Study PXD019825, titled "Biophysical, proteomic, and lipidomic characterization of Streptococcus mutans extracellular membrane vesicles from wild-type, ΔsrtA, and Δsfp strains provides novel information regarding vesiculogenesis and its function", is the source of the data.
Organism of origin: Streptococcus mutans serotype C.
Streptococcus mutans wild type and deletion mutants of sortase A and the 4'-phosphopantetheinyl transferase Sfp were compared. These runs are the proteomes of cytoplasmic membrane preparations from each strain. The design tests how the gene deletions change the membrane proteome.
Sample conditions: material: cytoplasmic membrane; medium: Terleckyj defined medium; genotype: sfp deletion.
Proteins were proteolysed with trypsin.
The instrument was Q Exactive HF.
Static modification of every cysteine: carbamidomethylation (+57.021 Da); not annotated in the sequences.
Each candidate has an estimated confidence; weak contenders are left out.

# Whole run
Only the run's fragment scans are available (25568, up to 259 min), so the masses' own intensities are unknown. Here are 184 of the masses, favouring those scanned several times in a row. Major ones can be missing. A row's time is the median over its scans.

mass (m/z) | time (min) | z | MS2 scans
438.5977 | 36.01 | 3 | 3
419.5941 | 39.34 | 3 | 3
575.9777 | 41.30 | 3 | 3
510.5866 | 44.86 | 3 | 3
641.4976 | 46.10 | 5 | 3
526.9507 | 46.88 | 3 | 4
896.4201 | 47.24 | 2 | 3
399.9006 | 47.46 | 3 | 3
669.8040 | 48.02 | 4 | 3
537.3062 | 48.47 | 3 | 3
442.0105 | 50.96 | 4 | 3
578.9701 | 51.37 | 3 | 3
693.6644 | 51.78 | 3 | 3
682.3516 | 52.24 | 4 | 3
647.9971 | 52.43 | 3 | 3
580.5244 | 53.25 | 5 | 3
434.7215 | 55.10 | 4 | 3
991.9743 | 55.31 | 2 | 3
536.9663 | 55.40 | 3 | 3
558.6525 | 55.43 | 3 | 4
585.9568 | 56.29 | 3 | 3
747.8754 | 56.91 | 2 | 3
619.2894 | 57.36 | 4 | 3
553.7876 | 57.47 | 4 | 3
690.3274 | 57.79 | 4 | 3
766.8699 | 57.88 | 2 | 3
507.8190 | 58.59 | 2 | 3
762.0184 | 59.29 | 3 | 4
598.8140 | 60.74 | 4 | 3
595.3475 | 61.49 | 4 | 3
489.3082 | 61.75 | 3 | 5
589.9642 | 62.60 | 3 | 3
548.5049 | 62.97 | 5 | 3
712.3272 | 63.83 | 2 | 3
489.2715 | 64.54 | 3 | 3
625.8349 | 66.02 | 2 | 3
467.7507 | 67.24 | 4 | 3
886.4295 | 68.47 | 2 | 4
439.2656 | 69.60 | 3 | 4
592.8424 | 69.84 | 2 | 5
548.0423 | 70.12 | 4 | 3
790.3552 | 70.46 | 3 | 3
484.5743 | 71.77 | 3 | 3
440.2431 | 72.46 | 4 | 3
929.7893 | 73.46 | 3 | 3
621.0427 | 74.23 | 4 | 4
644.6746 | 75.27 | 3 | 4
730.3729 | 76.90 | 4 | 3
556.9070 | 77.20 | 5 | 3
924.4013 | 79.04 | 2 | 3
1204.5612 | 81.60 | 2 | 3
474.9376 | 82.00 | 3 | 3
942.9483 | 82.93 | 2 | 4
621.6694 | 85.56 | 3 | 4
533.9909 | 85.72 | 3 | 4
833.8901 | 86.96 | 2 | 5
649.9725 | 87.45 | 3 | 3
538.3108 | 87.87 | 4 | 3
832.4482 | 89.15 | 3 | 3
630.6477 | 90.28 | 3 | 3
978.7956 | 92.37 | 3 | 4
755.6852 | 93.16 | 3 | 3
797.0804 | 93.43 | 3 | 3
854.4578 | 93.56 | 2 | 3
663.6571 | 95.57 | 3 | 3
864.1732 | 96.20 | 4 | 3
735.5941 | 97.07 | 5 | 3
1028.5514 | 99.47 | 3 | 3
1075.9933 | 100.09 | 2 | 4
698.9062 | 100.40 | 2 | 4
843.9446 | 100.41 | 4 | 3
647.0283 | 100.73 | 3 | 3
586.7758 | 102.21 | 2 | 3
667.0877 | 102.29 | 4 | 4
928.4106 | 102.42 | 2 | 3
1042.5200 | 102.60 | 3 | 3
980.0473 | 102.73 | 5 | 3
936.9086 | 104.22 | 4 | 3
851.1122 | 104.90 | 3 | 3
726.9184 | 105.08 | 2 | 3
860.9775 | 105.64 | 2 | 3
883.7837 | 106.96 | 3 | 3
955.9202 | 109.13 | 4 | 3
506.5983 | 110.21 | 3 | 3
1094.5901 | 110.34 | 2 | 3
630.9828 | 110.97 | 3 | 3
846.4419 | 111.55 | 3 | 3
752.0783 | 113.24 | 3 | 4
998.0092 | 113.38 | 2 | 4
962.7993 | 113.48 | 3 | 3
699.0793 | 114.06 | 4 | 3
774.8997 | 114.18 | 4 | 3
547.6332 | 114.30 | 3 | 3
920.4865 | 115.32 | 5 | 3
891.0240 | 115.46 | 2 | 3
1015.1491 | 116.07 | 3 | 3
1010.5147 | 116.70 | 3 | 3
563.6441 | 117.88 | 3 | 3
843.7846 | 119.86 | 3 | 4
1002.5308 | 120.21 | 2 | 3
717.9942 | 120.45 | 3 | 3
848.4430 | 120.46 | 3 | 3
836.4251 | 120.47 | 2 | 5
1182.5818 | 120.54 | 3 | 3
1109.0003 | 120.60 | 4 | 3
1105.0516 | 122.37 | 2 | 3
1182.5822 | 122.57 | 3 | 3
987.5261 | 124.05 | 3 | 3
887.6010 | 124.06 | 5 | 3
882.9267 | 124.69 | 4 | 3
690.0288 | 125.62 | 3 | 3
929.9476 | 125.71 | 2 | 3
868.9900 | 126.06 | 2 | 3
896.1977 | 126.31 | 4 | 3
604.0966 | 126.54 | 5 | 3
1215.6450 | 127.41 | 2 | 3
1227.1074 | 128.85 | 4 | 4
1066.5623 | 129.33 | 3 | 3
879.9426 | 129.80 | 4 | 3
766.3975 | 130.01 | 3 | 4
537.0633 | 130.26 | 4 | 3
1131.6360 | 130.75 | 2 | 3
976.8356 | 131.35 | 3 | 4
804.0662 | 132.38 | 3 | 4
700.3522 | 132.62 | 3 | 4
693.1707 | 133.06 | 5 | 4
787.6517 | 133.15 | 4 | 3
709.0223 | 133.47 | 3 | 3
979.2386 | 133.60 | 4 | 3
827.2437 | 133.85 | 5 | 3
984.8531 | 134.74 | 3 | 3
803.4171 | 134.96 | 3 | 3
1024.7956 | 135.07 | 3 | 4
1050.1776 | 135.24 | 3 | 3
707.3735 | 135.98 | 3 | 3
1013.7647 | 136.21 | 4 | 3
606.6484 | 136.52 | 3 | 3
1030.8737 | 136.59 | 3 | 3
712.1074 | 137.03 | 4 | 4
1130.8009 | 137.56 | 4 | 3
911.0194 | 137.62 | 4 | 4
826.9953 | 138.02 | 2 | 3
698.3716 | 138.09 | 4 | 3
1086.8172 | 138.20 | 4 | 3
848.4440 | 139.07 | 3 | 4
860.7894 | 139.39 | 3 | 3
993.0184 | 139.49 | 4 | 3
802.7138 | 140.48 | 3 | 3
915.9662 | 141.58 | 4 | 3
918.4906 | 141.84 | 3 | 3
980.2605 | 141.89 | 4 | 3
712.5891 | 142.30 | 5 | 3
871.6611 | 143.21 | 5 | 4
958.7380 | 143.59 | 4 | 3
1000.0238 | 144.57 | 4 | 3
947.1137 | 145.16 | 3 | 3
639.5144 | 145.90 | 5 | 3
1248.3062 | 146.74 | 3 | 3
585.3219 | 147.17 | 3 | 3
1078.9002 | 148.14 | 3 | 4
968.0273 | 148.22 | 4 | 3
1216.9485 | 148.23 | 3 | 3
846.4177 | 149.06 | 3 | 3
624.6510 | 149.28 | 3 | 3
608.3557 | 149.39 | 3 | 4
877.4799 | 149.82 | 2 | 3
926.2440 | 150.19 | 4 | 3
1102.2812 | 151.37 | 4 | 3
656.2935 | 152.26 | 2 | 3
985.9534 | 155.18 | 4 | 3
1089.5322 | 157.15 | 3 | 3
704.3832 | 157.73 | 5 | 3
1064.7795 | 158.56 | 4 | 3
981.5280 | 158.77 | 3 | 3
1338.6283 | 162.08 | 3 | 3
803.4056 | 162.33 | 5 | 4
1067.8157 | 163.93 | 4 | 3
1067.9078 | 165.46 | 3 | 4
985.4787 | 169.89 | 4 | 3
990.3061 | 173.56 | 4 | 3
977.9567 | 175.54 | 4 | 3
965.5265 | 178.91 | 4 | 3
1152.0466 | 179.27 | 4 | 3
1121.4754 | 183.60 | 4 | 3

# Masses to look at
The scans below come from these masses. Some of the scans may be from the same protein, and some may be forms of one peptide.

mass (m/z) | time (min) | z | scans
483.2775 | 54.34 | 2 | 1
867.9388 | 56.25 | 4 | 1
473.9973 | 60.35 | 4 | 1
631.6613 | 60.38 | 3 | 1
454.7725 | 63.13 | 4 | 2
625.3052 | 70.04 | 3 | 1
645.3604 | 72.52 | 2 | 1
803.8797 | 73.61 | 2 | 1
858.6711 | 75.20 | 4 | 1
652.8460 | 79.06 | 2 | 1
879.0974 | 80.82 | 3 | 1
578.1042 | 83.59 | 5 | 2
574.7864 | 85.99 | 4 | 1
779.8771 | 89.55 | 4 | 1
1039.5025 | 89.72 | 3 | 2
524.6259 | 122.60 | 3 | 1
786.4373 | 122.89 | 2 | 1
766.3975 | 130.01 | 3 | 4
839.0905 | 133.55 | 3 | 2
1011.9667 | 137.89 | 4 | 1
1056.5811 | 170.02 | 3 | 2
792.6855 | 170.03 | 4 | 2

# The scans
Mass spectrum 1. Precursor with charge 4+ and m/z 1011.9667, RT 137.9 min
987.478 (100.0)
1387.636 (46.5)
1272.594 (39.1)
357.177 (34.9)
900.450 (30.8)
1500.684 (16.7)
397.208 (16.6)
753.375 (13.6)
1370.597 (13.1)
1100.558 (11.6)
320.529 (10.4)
Assignments:
987.48,y8
1387.64,y12
1272.59,y11
357.18,b3
900.45,y7
397.21,y3
753.38,y6
1370.60,y12-NH3
1100.56,y9
Top candidate: LNEVYLVESEFEKDGDLSENSFLDGDISFENLSYK (low, 60%)
Protein: Peptide cleavage/export ABC transporter (IGS65_006450, A0AAX1K0V4), if the peptide is right

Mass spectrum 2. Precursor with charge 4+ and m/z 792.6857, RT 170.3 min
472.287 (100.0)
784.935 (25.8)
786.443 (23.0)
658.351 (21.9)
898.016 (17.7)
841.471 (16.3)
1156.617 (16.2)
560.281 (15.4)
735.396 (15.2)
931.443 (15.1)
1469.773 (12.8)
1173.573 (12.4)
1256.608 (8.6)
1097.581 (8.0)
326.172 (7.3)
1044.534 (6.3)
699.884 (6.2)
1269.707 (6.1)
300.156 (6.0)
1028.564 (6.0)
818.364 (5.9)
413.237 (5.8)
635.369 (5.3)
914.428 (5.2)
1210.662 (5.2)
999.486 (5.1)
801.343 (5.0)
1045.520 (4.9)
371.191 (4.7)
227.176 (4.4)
Assignments:
472.29,y4
784.94,y14++
786.44,y7
658.35,y6
898.02,y16++
841.47,y15++
1156.62,y10
560.28,b5
735.40,y13++
931.44,b8
1469.77,y13
1173.57,b10
1256.61,b11-H2O
1044.53,b9
699.88,y12++
1269.71,y11
300.16,internal VAE
1028.56,y9
818.36,b7
413.24,internal LVAE
635.37,y11++
914.43,b8-NH3
801.34,b7-NH3
371.19,internal EIQ
227.18,internal LL
Top candidate: FGQNIEELLETVLLVAEIQELKADPTVR (very high, 99%)
Protein: Translation initiation factor IF-2 (infB, Q8DVP9)

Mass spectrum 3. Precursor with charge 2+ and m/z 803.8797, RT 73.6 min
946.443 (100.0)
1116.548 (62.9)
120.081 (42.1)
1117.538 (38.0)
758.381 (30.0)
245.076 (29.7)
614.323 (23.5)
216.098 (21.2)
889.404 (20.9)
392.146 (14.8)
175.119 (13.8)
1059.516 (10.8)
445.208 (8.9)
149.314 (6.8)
Assignments:
946.44,y10
1116.55,y12
120.08,F immonium
758.38,y8
245.08,b2
614.32,y6
392.15,b3
175.12,y1
1059.52,y11
445.21,y9++
Top candidate: EDFVGIGMGSPGAVDR (very high, 99%)
Protein: Glucokinase (glk, Q8DVE8)

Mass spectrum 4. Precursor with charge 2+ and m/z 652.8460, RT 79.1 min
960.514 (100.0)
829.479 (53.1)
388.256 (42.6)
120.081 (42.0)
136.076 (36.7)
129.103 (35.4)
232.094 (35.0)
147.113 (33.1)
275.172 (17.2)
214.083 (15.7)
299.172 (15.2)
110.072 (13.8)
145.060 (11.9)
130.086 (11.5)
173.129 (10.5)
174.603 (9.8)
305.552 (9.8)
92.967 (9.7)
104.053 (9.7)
Assignments:
960.51,y9
829.48,y8
388.26,y4
129.10,y1-H2O
232.09,b3
147.11,y1
275.17,y3
214.08,b3-H2O
145.06,b2
130.09,y1-NH3
104.05,M immonium
Top candidate: SGSIMDNLVLGAK (very high, 99%)
Protein: Peptide cleavage/export ABC transporter (IGS65_006450, A0AAX1K0V4)

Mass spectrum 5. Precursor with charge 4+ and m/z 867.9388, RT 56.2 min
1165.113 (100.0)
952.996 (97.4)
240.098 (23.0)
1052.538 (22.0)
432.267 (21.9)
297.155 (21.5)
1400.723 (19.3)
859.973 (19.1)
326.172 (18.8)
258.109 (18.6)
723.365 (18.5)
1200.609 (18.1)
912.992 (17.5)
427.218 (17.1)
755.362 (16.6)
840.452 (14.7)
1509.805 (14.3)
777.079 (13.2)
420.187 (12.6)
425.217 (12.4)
Assignments:
1165.11,y21++
953.00,y17++
240.10,b2-H2O
1052.54,y19++
432.27,y3
297.16,internal APQ
258.11,b2
1200.61,y22++
427.22,internal PTVE
755.36,b7
840.45,y15++
777.08,y21+++
425.22,internal PQAQ
Top candidate: EQPTVEAAATAAPQAQPQTVEQVTHPAAVDTRR (high, 90%)
Protein: Translation initiation factor IF-2 (infB, Q8DVP9)

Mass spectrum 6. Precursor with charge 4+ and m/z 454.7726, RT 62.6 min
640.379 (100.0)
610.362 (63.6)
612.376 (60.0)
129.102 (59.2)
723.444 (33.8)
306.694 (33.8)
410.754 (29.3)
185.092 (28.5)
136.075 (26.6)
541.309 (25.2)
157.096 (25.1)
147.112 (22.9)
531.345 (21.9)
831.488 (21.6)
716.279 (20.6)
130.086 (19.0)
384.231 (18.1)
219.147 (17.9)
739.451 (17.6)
Assignments:
640.38,b6
129.10,y1-H2O
410.75,b8-H2O++
541.31,b5
147.11,y1
531.35,y5
831.49,y8
130.09,y1-NH3
739.45,b7
Top candidate: VIRDGVVVFDGKLASLK (high, 90%)
Protein: Translation initiation factor IF-2 (infB, Q8DVP9)

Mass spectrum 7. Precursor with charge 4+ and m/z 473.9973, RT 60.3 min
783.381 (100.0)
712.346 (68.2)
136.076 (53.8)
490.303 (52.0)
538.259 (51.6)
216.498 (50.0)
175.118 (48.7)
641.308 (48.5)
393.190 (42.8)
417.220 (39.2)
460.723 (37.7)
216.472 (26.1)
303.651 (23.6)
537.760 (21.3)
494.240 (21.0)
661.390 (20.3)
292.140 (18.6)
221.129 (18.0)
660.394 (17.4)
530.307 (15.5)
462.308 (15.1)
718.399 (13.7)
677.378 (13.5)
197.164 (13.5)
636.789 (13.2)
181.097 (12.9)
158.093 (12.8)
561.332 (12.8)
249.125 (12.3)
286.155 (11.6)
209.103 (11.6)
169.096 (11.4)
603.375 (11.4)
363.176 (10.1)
Assignments:
783.38,y7
712.35,y6
490.30,b4
175.12,y1
641.31,y5
393.19,y3
460.72,y8++
537.76,y10++
494.24,y4
292.14,internal PGH
221.13,internal TF-CO
462.31,a4
636.79,y12-H2O++
158.09,y1-NH3
249.13,internal TF
209.10,internal HA
363.18,internal PGHA
Top candidate: KITFLDTPGHAAFTSMR (very high, 99%)
Protein: Translation initiation factor IF-2 (infB, Q8DVP9)

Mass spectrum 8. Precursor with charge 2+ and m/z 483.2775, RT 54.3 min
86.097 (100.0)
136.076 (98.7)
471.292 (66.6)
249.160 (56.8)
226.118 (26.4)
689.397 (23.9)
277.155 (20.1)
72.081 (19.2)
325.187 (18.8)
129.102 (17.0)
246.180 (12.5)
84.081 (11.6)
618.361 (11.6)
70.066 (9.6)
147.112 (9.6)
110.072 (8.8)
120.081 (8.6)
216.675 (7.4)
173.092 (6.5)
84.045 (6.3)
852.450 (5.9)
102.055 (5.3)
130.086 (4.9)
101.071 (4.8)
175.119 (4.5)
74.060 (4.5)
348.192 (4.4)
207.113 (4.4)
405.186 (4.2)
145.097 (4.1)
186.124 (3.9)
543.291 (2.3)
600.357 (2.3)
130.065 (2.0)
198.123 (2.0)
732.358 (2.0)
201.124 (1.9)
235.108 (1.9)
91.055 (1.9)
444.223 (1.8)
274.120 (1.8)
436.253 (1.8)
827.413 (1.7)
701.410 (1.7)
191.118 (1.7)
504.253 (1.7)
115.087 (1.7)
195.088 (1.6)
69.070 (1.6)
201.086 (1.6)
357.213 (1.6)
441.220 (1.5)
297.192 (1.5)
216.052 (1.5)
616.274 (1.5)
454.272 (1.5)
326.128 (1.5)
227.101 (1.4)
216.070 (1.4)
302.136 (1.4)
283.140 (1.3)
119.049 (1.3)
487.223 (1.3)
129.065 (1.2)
Assignments:
86.10,L/I immonium
136.08,Y immonium
471.29,y4
249.16,a2
226.12,internal PQ
689.40,y6
277.16,b2
72.08,V immonium
325.19,internal PQV
129.10,y1-H2O
246.18,y2
84.08,K-NH3 immonium
618.36,y5
70.07,P immonium
147.11,y1
120.08,F immonium
84.05,Q-NH3 immonium
130.09,y1-NH3
101.07,Q immonium
348.19,b3
207.11,internal YA-CO
198.12,internal PQ-CO
235.11,internal YA
444.22,internal AFPQ
357.21,y3-NH3
Top candidate: LYAFPQVK (very high, 99%)
Protein: Glucokinase (glk, Q8DVE8)

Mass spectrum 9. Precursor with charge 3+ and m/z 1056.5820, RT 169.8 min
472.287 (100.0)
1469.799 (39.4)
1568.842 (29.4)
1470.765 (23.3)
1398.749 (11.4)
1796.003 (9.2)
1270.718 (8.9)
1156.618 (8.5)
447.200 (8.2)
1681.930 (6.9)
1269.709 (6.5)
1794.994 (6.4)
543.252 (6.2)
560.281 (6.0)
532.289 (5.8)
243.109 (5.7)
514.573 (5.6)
Same neutral mass as scan 2, in a different charge state. Shared peaks include scan 2's b5, y4, y10, y11 and y13.
Assignments:
472.29,y4
1469.80,y13
1568.84,y14
1398.75,y12
1796.00,y16 iso1
1270.72,y11 iso1
1156.62,y10
447.20,b4
1681.93,y15
1269.71,y11
1794.99,y16
543.25,b5-NH3
560.28,b5
532.29,a5
243.11,internal QN
Top candidate: FGQNIEELLETVLLVAEIQELKADPTVR (high, 90%)
Protein: Translation initiation factor IF-2 (infB, Q8DVP9)

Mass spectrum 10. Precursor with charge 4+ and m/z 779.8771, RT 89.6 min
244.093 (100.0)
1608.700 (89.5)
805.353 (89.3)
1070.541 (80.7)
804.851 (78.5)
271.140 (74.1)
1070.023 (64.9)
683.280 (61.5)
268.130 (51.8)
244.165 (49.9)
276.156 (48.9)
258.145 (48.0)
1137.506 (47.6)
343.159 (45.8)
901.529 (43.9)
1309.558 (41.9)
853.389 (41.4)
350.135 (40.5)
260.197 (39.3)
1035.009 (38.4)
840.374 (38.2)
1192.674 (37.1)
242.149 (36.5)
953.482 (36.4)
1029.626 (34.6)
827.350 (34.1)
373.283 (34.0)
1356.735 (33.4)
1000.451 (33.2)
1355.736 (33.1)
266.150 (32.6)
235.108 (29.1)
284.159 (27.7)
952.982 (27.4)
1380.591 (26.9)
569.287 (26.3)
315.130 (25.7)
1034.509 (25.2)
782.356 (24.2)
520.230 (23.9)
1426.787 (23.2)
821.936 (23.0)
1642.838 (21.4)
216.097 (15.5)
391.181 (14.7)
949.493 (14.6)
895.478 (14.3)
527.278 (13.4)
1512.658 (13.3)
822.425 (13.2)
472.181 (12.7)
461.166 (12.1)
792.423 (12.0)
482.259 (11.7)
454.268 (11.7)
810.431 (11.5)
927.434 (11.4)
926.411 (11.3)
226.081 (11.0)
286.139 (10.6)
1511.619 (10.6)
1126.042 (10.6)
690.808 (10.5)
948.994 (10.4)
Assignments:
244.09,internal AGD
1608.70,y14
805.35,y14++ iso1
804.85,y14++
683.28,y5
268.13,internal PST-H2O
276.16,y2
258.15,y2-H2O
1137.51,y9
1309.56,y11
853.39,y7
840.37,y15++
242.15,b3
1000.45,y8
266.15,internal PVS-H2O
284.16,internal PVS
1380.59,y12
569.29,internal PSTPVS
315.13,internal NEA
782.36,y6
520.23,y4
391.18,y3
527.28,b6
472.18,internal PMAGD
792.42,b9-H2O
482.26,internal PSTPV
810.43,b9
286.14,internal PST
1511.62,y13
690.81,y12++
Top candidate: VAAPSTPVSITGLNEAPMAGDHFAVYEDEK (very high, 99%)
Protein: Translation initiation factor IF-2 (infB, Q8DVP9)
Further peaks fit a co-eluting peptide: AQAYDFSEAYYKTENAILIK [z=3] - y2 260.20, b3 271.14, y8 901.53, y9 1029.63, y12 1426.79

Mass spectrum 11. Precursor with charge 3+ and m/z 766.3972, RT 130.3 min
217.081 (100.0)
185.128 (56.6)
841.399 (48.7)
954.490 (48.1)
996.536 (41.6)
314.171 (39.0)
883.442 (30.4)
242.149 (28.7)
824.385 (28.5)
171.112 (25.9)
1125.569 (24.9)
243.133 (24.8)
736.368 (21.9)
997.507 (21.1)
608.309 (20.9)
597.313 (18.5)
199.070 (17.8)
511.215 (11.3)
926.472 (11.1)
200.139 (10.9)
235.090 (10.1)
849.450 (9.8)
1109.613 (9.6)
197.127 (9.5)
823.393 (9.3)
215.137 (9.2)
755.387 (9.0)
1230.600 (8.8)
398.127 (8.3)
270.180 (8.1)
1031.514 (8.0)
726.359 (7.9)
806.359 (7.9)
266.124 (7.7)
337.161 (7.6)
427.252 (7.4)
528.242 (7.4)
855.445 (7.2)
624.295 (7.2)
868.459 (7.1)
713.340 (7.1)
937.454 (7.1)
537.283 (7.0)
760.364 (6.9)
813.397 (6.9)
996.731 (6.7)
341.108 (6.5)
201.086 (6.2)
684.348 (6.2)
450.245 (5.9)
Assignments:
217.08,y2-H2O
185.13,b2
841.40,b9
954.49,b10
314.17,b3
242.15,internal AGI
824.39,b9-NH3
171.11,internal LG
243.13,internal EL
926.47,y8-H2O
235.09,y2
823.39,b9-H2O
215.14,internal EL-CO
1230.60,y12
1031.51,y9
266.12,internal HQ
337.16,internal AHQ
427.25,b4
713.34,b7
937.45,b10-NH3
760.36,y6
813.40,y7-H2O
201.09,internal AE
450.25,internal LAHQ
Top candidate: IAELGNDAGIIGAASLAHQFLES (high, 90%)
Protein: Glucokinase (glk, Q8DVE8)

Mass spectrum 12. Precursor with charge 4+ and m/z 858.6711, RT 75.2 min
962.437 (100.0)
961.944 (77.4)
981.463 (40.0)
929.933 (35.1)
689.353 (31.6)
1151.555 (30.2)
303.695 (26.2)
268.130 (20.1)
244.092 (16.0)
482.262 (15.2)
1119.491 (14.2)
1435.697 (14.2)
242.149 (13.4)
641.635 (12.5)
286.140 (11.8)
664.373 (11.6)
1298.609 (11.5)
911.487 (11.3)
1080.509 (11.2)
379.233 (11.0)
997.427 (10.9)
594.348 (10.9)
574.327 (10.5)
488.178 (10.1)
Assignments:
961.94,y17++
981.46,y8
929.93,y17-CH4SO++
689.35,y6
1151.56,y10
268.13,internal PST-H2O
244.09,internal NE
482.26,internal PSTPV
1435.70,y12
242.15,b3
641.64,y17+++
286.14,internal PST
1298.61,b26-NH3++
574.33,y5
488.18,internal PM[Oxidation]AGD
Top candidate: VAAPSTPVSITGLNEAPM[Oxidation]AGDHFAVYEDEKAAR isolated at M+1 (low, 40%) or VAAPSTPVSITGLN[Deamidated]EAPM[Oxidation]AGDHFAVYEDEKAAR (very low, 20%)
Protein: Translation initiation factor IF-2 (infB, Q8DVP9), if the peptide is right

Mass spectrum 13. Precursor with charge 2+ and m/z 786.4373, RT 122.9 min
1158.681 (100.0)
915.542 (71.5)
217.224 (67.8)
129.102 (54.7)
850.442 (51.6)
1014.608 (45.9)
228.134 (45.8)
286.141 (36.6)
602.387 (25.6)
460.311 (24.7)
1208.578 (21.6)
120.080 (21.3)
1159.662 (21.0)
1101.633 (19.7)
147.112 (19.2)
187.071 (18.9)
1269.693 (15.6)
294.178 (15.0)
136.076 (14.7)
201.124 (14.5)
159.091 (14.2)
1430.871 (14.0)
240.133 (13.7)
Assignments:
1158.68,y12
915.54,y9
129.10,y1-H2O
1014.61,y10
228.13,internal VQ
286.14,b3
602.39,y6
460.31,y4
1101.63,y11
147.11,y1
187.07,b2
1269.69,y13-NH3
201.12,internal SL
Top candidate: ADVQGSVEALAASLLK (very high, 99%)
Protein: Translation initiation factor IF-2 (infB, Q8DVP9)

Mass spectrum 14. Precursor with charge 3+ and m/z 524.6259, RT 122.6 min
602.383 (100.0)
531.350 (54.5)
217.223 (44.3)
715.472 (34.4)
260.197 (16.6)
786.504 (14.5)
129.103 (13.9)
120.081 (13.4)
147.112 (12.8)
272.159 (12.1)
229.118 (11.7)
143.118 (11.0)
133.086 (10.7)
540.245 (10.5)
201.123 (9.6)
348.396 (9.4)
Assignments:
602.38,y6
531.35,y5
715.47,y7
260.20,y2
786.50,y8
129.10,y1-H2O
147.11,y1
272.16,internal ASL
229.12,internal VE
540.25,b6-H2O
201.12,internal SL
Top candidate: ADVQGSVEALAASLLK (high, 90%)
Protein: Translation initiation factor IF-2 (infB, Q8DVP9)

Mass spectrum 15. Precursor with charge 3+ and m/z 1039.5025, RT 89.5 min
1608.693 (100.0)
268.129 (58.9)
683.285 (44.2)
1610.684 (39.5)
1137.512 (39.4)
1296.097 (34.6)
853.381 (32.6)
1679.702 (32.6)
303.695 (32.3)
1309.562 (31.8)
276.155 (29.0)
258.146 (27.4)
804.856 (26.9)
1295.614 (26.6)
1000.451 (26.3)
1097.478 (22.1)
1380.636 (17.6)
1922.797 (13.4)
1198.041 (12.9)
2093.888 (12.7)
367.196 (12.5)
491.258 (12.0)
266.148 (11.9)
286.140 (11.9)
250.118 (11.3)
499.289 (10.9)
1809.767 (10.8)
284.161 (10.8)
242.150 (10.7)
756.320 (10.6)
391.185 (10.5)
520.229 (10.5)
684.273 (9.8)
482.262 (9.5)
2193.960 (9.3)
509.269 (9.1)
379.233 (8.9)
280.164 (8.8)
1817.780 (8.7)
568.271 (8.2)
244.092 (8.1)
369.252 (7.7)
The same neutral mass as scan 10, at another charge and at about the same time. The peaks in common include that scan's y4, y5, y7, y8, y9, y11, y14 and y14++.
Assignments:
1608.69,y14
268.13,internal PST-H2O
683.29,y5
1137.51,y9
853.38,y7
1679.70,y15
1309.56,y11
276.16,y2
258.15,y2-H2O
804.86,y14++
1295.61,y24++
1000.45,y8
1097.48,y20++
1380.64,y26-H2O++
1922.80,y17
266.15,internal PVS-H2O
286.14,internal PST
284.16,internal PVS
242.15,b3
756.32,y13++
391.19,y3
520.23,y4
2193.96,y20
509.27,b6-H2O
244.09,internal NE
Top candidate: VAAPSTPVSITGLNEAPMAGDHFAVYEDEK (high, 90%)
Protein: Translation initiation factor IF-2 (infB, Q8DVP9)

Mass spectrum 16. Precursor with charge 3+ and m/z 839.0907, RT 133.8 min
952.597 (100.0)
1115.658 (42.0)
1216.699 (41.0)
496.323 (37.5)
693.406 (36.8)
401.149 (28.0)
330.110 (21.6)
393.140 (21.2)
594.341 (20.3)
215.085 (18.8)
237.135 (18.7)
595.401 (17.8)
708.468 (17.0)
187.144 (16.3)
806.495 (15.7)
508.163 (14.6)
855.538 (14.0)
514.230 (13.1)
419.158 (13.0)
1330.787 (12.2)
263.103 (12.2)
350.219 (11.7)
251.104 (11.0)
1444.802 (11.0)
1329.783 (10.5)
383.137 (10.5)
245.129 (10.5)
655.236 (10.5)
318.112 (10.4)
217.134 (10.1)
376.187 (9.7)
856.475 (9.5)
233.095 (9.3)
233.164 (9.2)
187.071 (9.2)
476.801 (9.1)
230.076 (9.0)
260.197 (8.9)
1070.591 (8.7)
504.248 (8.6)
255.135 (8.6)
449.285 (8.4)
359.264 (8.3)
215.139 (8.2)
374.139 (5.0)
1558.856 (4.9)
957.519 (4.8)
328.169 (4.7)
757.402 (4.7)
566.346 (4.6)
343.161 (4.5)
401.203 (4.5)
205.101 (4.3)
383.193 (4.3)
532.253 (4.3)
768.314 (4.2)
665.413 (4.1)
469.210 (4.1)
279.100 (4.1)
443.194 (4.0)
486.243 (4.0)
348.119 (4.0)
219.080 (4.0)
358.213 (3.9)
Assignments:
952.60,y8
1115.66,y9
1216.70,y10
496.32,y4
693.41,internal PFIVHV
401.15,b4-H2O
330.11,internal DMT-H2O
393.14,internal DYN
594.34,internal PFIVH
215.09,internal MT-H2O
237.14,internal VH
708.47,y6
187.14,internal TL-CO
508.16,internal DYND
855.54,y7
514.23,b5-H2O
419.16,b4
1330.79,y11 iso1
263.10,internal FD
350.22,internal IVH
1444.80,y12
1329.78,y11
245.13,internal PF
318.11,b3
217.13,internal PF-CO
376.19,internal LFD
233.10,internal MT
187.07,b2
476.80,y8++
230.08,internal ND
260.20,y2
449.29,internal IVHV
359.26,y3
215.14,internal TL
1558.86,y13
343.16,internal NDL
205.10,internal MT-CO
348.12,internal DMT
358.21,internal PFI
Top candidate: ADMTLFDYNDLTYPFIVHVIK (very high, 99%)
Protein: Peptide cleavage/export ABC transporter (IGS65_006450, A0AAX1K0V4)

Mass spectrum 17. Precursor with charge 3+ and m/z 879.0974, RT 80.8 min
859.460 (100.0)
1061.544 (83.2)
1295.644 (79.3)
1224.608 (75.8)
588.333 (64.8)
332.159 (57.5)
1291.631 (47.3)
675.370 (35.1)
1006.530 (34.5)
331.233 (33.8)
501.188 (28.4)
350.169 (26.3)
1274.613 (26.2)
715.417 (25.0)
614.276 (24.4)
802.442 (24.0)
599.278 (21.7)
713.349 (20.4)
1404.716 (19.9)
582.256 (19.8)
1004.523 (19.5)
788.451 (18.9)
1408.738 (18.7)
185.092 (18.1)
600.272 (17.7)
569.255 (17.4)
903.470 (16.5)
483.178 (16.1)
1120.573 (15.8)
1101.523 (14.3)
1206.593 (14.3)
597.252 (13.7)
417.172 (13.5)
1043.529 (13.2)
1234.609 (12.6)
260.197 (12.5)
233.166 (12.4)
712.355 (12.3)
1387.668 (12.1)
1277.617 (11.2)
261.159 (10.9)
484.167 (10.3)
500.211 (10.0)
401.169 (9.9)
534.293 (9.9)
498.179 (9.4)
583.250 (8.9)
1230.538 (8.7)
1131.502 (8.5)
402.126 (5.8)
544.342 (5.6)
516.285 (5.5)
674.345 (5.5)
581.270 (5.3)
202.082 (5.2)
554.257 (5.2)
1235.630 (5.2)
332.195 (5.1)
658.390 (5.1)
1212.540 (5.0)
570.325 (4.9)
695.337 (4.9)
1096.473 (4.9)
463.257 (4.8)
Assignments: none
Top candidate: no confident match

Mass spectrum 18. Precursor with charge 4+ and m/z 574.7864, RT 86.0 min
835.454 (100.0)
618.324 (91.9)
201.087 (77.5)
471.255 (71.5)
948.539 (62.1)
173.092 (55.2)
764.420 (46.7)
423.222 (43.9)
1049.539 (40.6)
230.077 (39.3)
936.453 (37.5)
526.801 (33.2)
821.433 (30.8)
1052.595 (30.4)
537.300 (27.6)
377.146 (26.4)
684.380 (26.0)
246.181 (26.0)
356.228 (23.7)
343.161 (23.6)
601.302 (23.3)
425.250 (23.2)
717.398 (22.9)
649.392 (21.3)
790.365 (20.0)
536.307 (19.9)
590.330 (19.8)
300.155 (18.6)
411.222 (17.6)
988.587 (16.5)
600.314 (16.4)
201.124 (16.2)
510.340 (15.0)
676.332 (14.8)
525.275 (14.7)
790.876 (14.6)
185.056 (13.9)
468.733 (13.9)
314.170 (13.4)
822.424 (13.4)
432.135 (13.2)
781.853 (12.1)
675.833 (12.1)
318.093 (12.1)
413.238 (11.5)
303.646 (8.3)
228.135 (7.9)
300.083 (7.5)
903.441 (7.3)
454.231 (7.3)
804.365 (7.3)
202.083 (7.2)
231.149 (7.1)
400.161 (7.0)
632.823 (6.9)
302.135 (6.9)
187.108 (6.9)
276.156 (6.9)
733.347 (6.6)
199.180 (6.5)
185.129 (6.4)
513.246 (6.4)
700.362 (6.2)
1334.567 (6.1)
Assignments: none
Top candidate: unidentified

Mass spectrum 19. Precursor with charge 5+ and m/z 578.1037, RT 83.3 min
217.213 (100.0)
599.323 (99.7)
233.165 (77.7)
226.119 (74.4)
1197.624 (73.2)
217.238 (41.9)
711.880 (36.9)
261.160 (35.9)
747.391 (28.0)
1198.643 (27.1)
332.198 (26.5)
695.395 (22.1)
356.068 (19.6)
Assignments:
599.32,y10++
1197.62,y10
711.88,y12++
747.39,y13++
332.20,internal AIF
695.40,y6
Top candidate: FQSEWTGLAIFLAPQPNYKPHKGEK (low, 60%)
Protein: Peptide cleavage/export ABC transporter (IGS65_006450, A0AAX1K0V4), if the peptide is right

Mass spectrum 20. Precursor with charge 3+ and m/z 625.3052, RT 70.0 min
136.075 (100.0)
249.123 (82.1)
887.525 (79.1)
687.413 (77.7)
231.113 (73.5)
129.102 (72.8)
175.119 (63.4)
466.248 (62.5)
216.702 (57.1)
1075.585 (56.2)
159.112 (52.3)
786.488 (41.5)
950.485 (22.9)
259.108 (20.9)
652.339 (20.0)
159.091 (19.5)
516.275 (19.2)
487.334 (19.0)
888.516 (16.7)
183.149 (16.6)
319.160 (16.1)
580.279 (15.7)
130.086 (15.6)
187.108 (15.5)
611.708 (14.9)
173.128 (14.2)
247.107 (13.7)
Assignments:
136.08,Y immonium
249.12,a2
887.53,y8
687.41,y6
175.12,y1
1075.59,y10
786.49,y7
259.11,b2-H2O
487.33,y4
Top candidate: EFEYTEGMTVAEIAKR (high, 90%)
Protein: Translation initiation factor IF-2 (infB, Q8DVP9)

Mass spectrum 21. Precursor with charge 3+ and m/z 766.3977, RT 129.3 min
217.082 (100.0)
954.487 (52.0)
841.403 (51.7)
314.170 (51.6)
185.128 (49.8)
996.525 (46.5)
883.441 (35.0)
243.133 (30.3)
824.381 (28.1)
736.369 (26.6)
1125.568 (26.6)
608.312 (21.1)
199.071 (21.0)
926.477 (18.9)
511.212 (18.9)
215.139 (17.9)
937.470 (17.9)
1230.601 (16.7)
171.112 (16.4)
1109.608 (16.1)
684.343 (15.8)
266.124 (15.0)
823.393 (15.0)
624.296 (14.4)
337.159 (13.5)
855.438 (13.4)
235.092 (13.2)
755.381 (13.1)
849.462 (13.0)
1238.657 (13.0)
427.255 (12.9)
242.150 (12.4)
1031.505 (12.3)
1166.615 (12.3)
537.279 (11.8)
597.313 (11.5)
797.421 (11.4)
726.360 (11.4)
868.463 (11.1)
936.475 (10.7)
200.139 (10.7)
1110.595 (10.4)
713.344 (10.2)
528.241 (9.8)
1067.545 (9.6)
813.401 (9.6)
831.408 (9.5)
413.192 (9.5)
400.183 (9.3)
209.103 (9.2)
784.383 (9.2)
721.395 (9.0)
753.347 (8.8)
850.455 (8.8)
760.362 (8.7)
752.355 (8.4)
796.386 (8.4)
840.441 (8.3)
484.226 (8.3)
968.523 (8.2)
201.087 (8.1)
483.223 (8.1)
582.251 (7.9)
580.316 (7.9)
The same precursor as scan 11. The peaks in common include that scan's b4, b7, b9, b10, y2, y6, y9 and y12.
Assignments:
217.08,y2-H2O
954.49,b10
841.40,b9
314.17,b3
185.13,b2
243.13,internal EL
824.38,b9-NH3
926.48,y8-H2O
215.14,internal EL-CO
937.47,b10-NH3
1230.60,y12
171.11,internal LG
266.12,internal HQ
823.39,b9-H2O
337.16,internal AHQ
235.09,y2
427.26,b4
242.15,internal AGI
1031.51,y9
936.48,b10-H2O
713.34,b7
413.19,internal HQF
400.18,internal LGND
209.10,internal AH
784.38,b8
760.36,y6
484.23,internal AHQF
201.09,internal AE
Top candidate: IAELGNDAGIIGAASLAHQFLES (very high, 99%)
Protein: Glucokinase (glk, Q8DVE8)

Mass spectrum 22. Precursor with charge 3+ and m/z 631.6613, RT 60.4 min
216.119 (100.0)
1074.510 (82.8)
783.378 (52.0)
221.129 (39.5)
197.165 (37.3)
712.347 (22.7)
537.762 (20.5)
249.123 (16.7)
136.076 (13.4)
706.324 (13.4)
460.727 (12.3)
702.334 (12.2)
The same neutral mass as scan 7, at another charge and at about the same time. Recurring here: scan 7's y6, y7, y8++ and y10++.
Assignments:
1074.51,y10
783.38,y7
221.13,internal TF-CO
712.35,y6
537.76,y10++
249.12,internal TF
460.73,y8++
702.33,y13++
Top candidate: KITFLDTPGHAAFTSMR (high, 90%)
Protein: Translation initiation factor IF-2 (infB, Q8DVP9)

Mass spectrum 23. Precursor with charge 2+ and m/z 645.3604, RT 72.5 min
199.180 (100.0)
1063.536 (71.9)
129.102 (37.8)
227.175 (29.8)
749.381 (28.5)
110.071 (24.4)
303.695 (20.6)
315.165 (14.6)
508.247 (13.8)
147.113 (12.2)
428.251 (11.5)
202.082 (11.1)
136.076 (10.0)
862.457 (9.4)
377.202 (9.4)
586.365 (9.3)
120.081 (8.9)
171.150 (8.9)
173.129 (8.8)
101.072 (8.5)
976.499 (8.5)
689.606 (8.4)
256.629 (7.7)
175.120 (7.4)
Assignments:
199.18,a2
1063.54,y9
129.10,y1-H2O
227.18,b2
749.38,y6
315.17,internal ISN
508.25,y4
147.11,y1
428.25,b4
202.08,internal SN
862.46,y7
377.20,y3
101.07,Q immonium
976.50,y8
Top candidate: IISNLLQMTEK (very high, 99%)
Protein: Peptide cleavage/export ABC transporter (IGS65_006450, A0AAX1K0V4)

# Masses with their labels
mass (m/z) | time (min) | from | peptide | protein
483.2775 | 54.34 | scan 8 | LYAFPQVK | glk
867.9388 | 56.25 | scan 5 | EQPTVEAAATAAPQAQPQTVEQVTHPAAVDTRR | infB
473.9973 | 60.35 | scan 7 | KITFLDTPGHAAFTSMR | infB
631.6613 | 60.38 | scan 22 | KITFLDTPGHAAFTSMR | infB
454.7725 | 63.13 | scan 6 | VIRDGVVVFDGKLASLK | infB
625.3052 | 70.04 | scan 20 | EFEYTEGMTVAEIAKR | infB
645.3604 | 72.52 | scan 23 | IISNLLQMTEK | Peptide cleavage/export ABC transporter (A0AAX1K0V4)
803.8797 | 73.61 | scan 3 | EDFVGIGMGSPGAVDR | glk
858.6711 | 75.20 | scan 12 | VAAPSTPVSITGLNEAPM[Oxidation]AGDHFAVYEDEKAAR isolated at M+1 (only a guess) | infB, if the peptide is right
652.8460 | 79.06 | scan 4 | SGSIMDNLVLGAK | Peptide cleavage/export ABC transporter (A0AAX1K0V4)
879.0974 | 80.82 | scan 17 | no label | -
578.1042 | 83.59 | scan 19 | FQSEWTGLAIFLAPQPNYKPHKGEK (uncertain) | Peptide cleavage/export ABC transporter (A0AAX1K0V4), if the peptide is right
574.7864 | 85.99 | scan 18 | no label | -
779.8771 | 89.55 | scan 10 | VAAPSTPVSITGLNEAPMAGDHFAVYEDEK | infB
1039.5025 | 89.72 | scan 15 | VAAPSTPVSITGLNEAPMAGDHFAVYEDEK | infB
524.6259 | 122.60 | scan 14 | ADVQGSVEALAASLLK | infB
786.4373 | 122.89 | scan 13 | ADVQGSVEALAASLLK | infB
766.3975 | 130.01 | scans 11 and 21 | IAELGNDAGIIGAASLAHQFLES | glk
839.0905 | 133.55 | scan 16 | ADMTLFDYNDLTYPFIVHVIK | Peptide cleavage/export ABC transporter (A0AAX1K0V4)
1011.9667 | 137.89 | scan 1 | LNEVYLVESEFEKDGDLSENSFLDGDISFENLSYK (uncertain) | Peptide cleavage/export ABC transporter (A0AAX1K0V4), if the peptide is right
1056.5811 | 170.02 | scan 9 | FGQNIEELLETVLLVAEIQELKADPTVR | infB
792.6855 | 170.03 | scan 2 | FGQNIEELLETVLLVAEIQELKADPTVR | infB

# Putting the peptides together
- Scans 2, 5, 6, 7, 9, 10, 13, 14, 15, 20 and 22: 7 peptides of Translation initiation factor IF-2 (infB, Q8DVP9). These scans cover residues 228-260, 334-349, 468-484, 566-593, 648-677, 724-739 and 859-875 of its 916 residues. Scan 12 may belong here too.
- Scans 3, 8, 11 and 21: 3 peptides of Glucokinase (glk, Q8DVE8). These scans cover residues 63-78, 287-294 and 301-323 of its 323 residues.
- Scans 4, 16 and 23: 3 peptides of Peptide cleavage/export ABC transporter (IGS65_006450, A0AAX1K0V4). These scans cover residues 114-134, 615-627 and 703-713 of its 760 residues. Scans 1 and 19 may belong here too.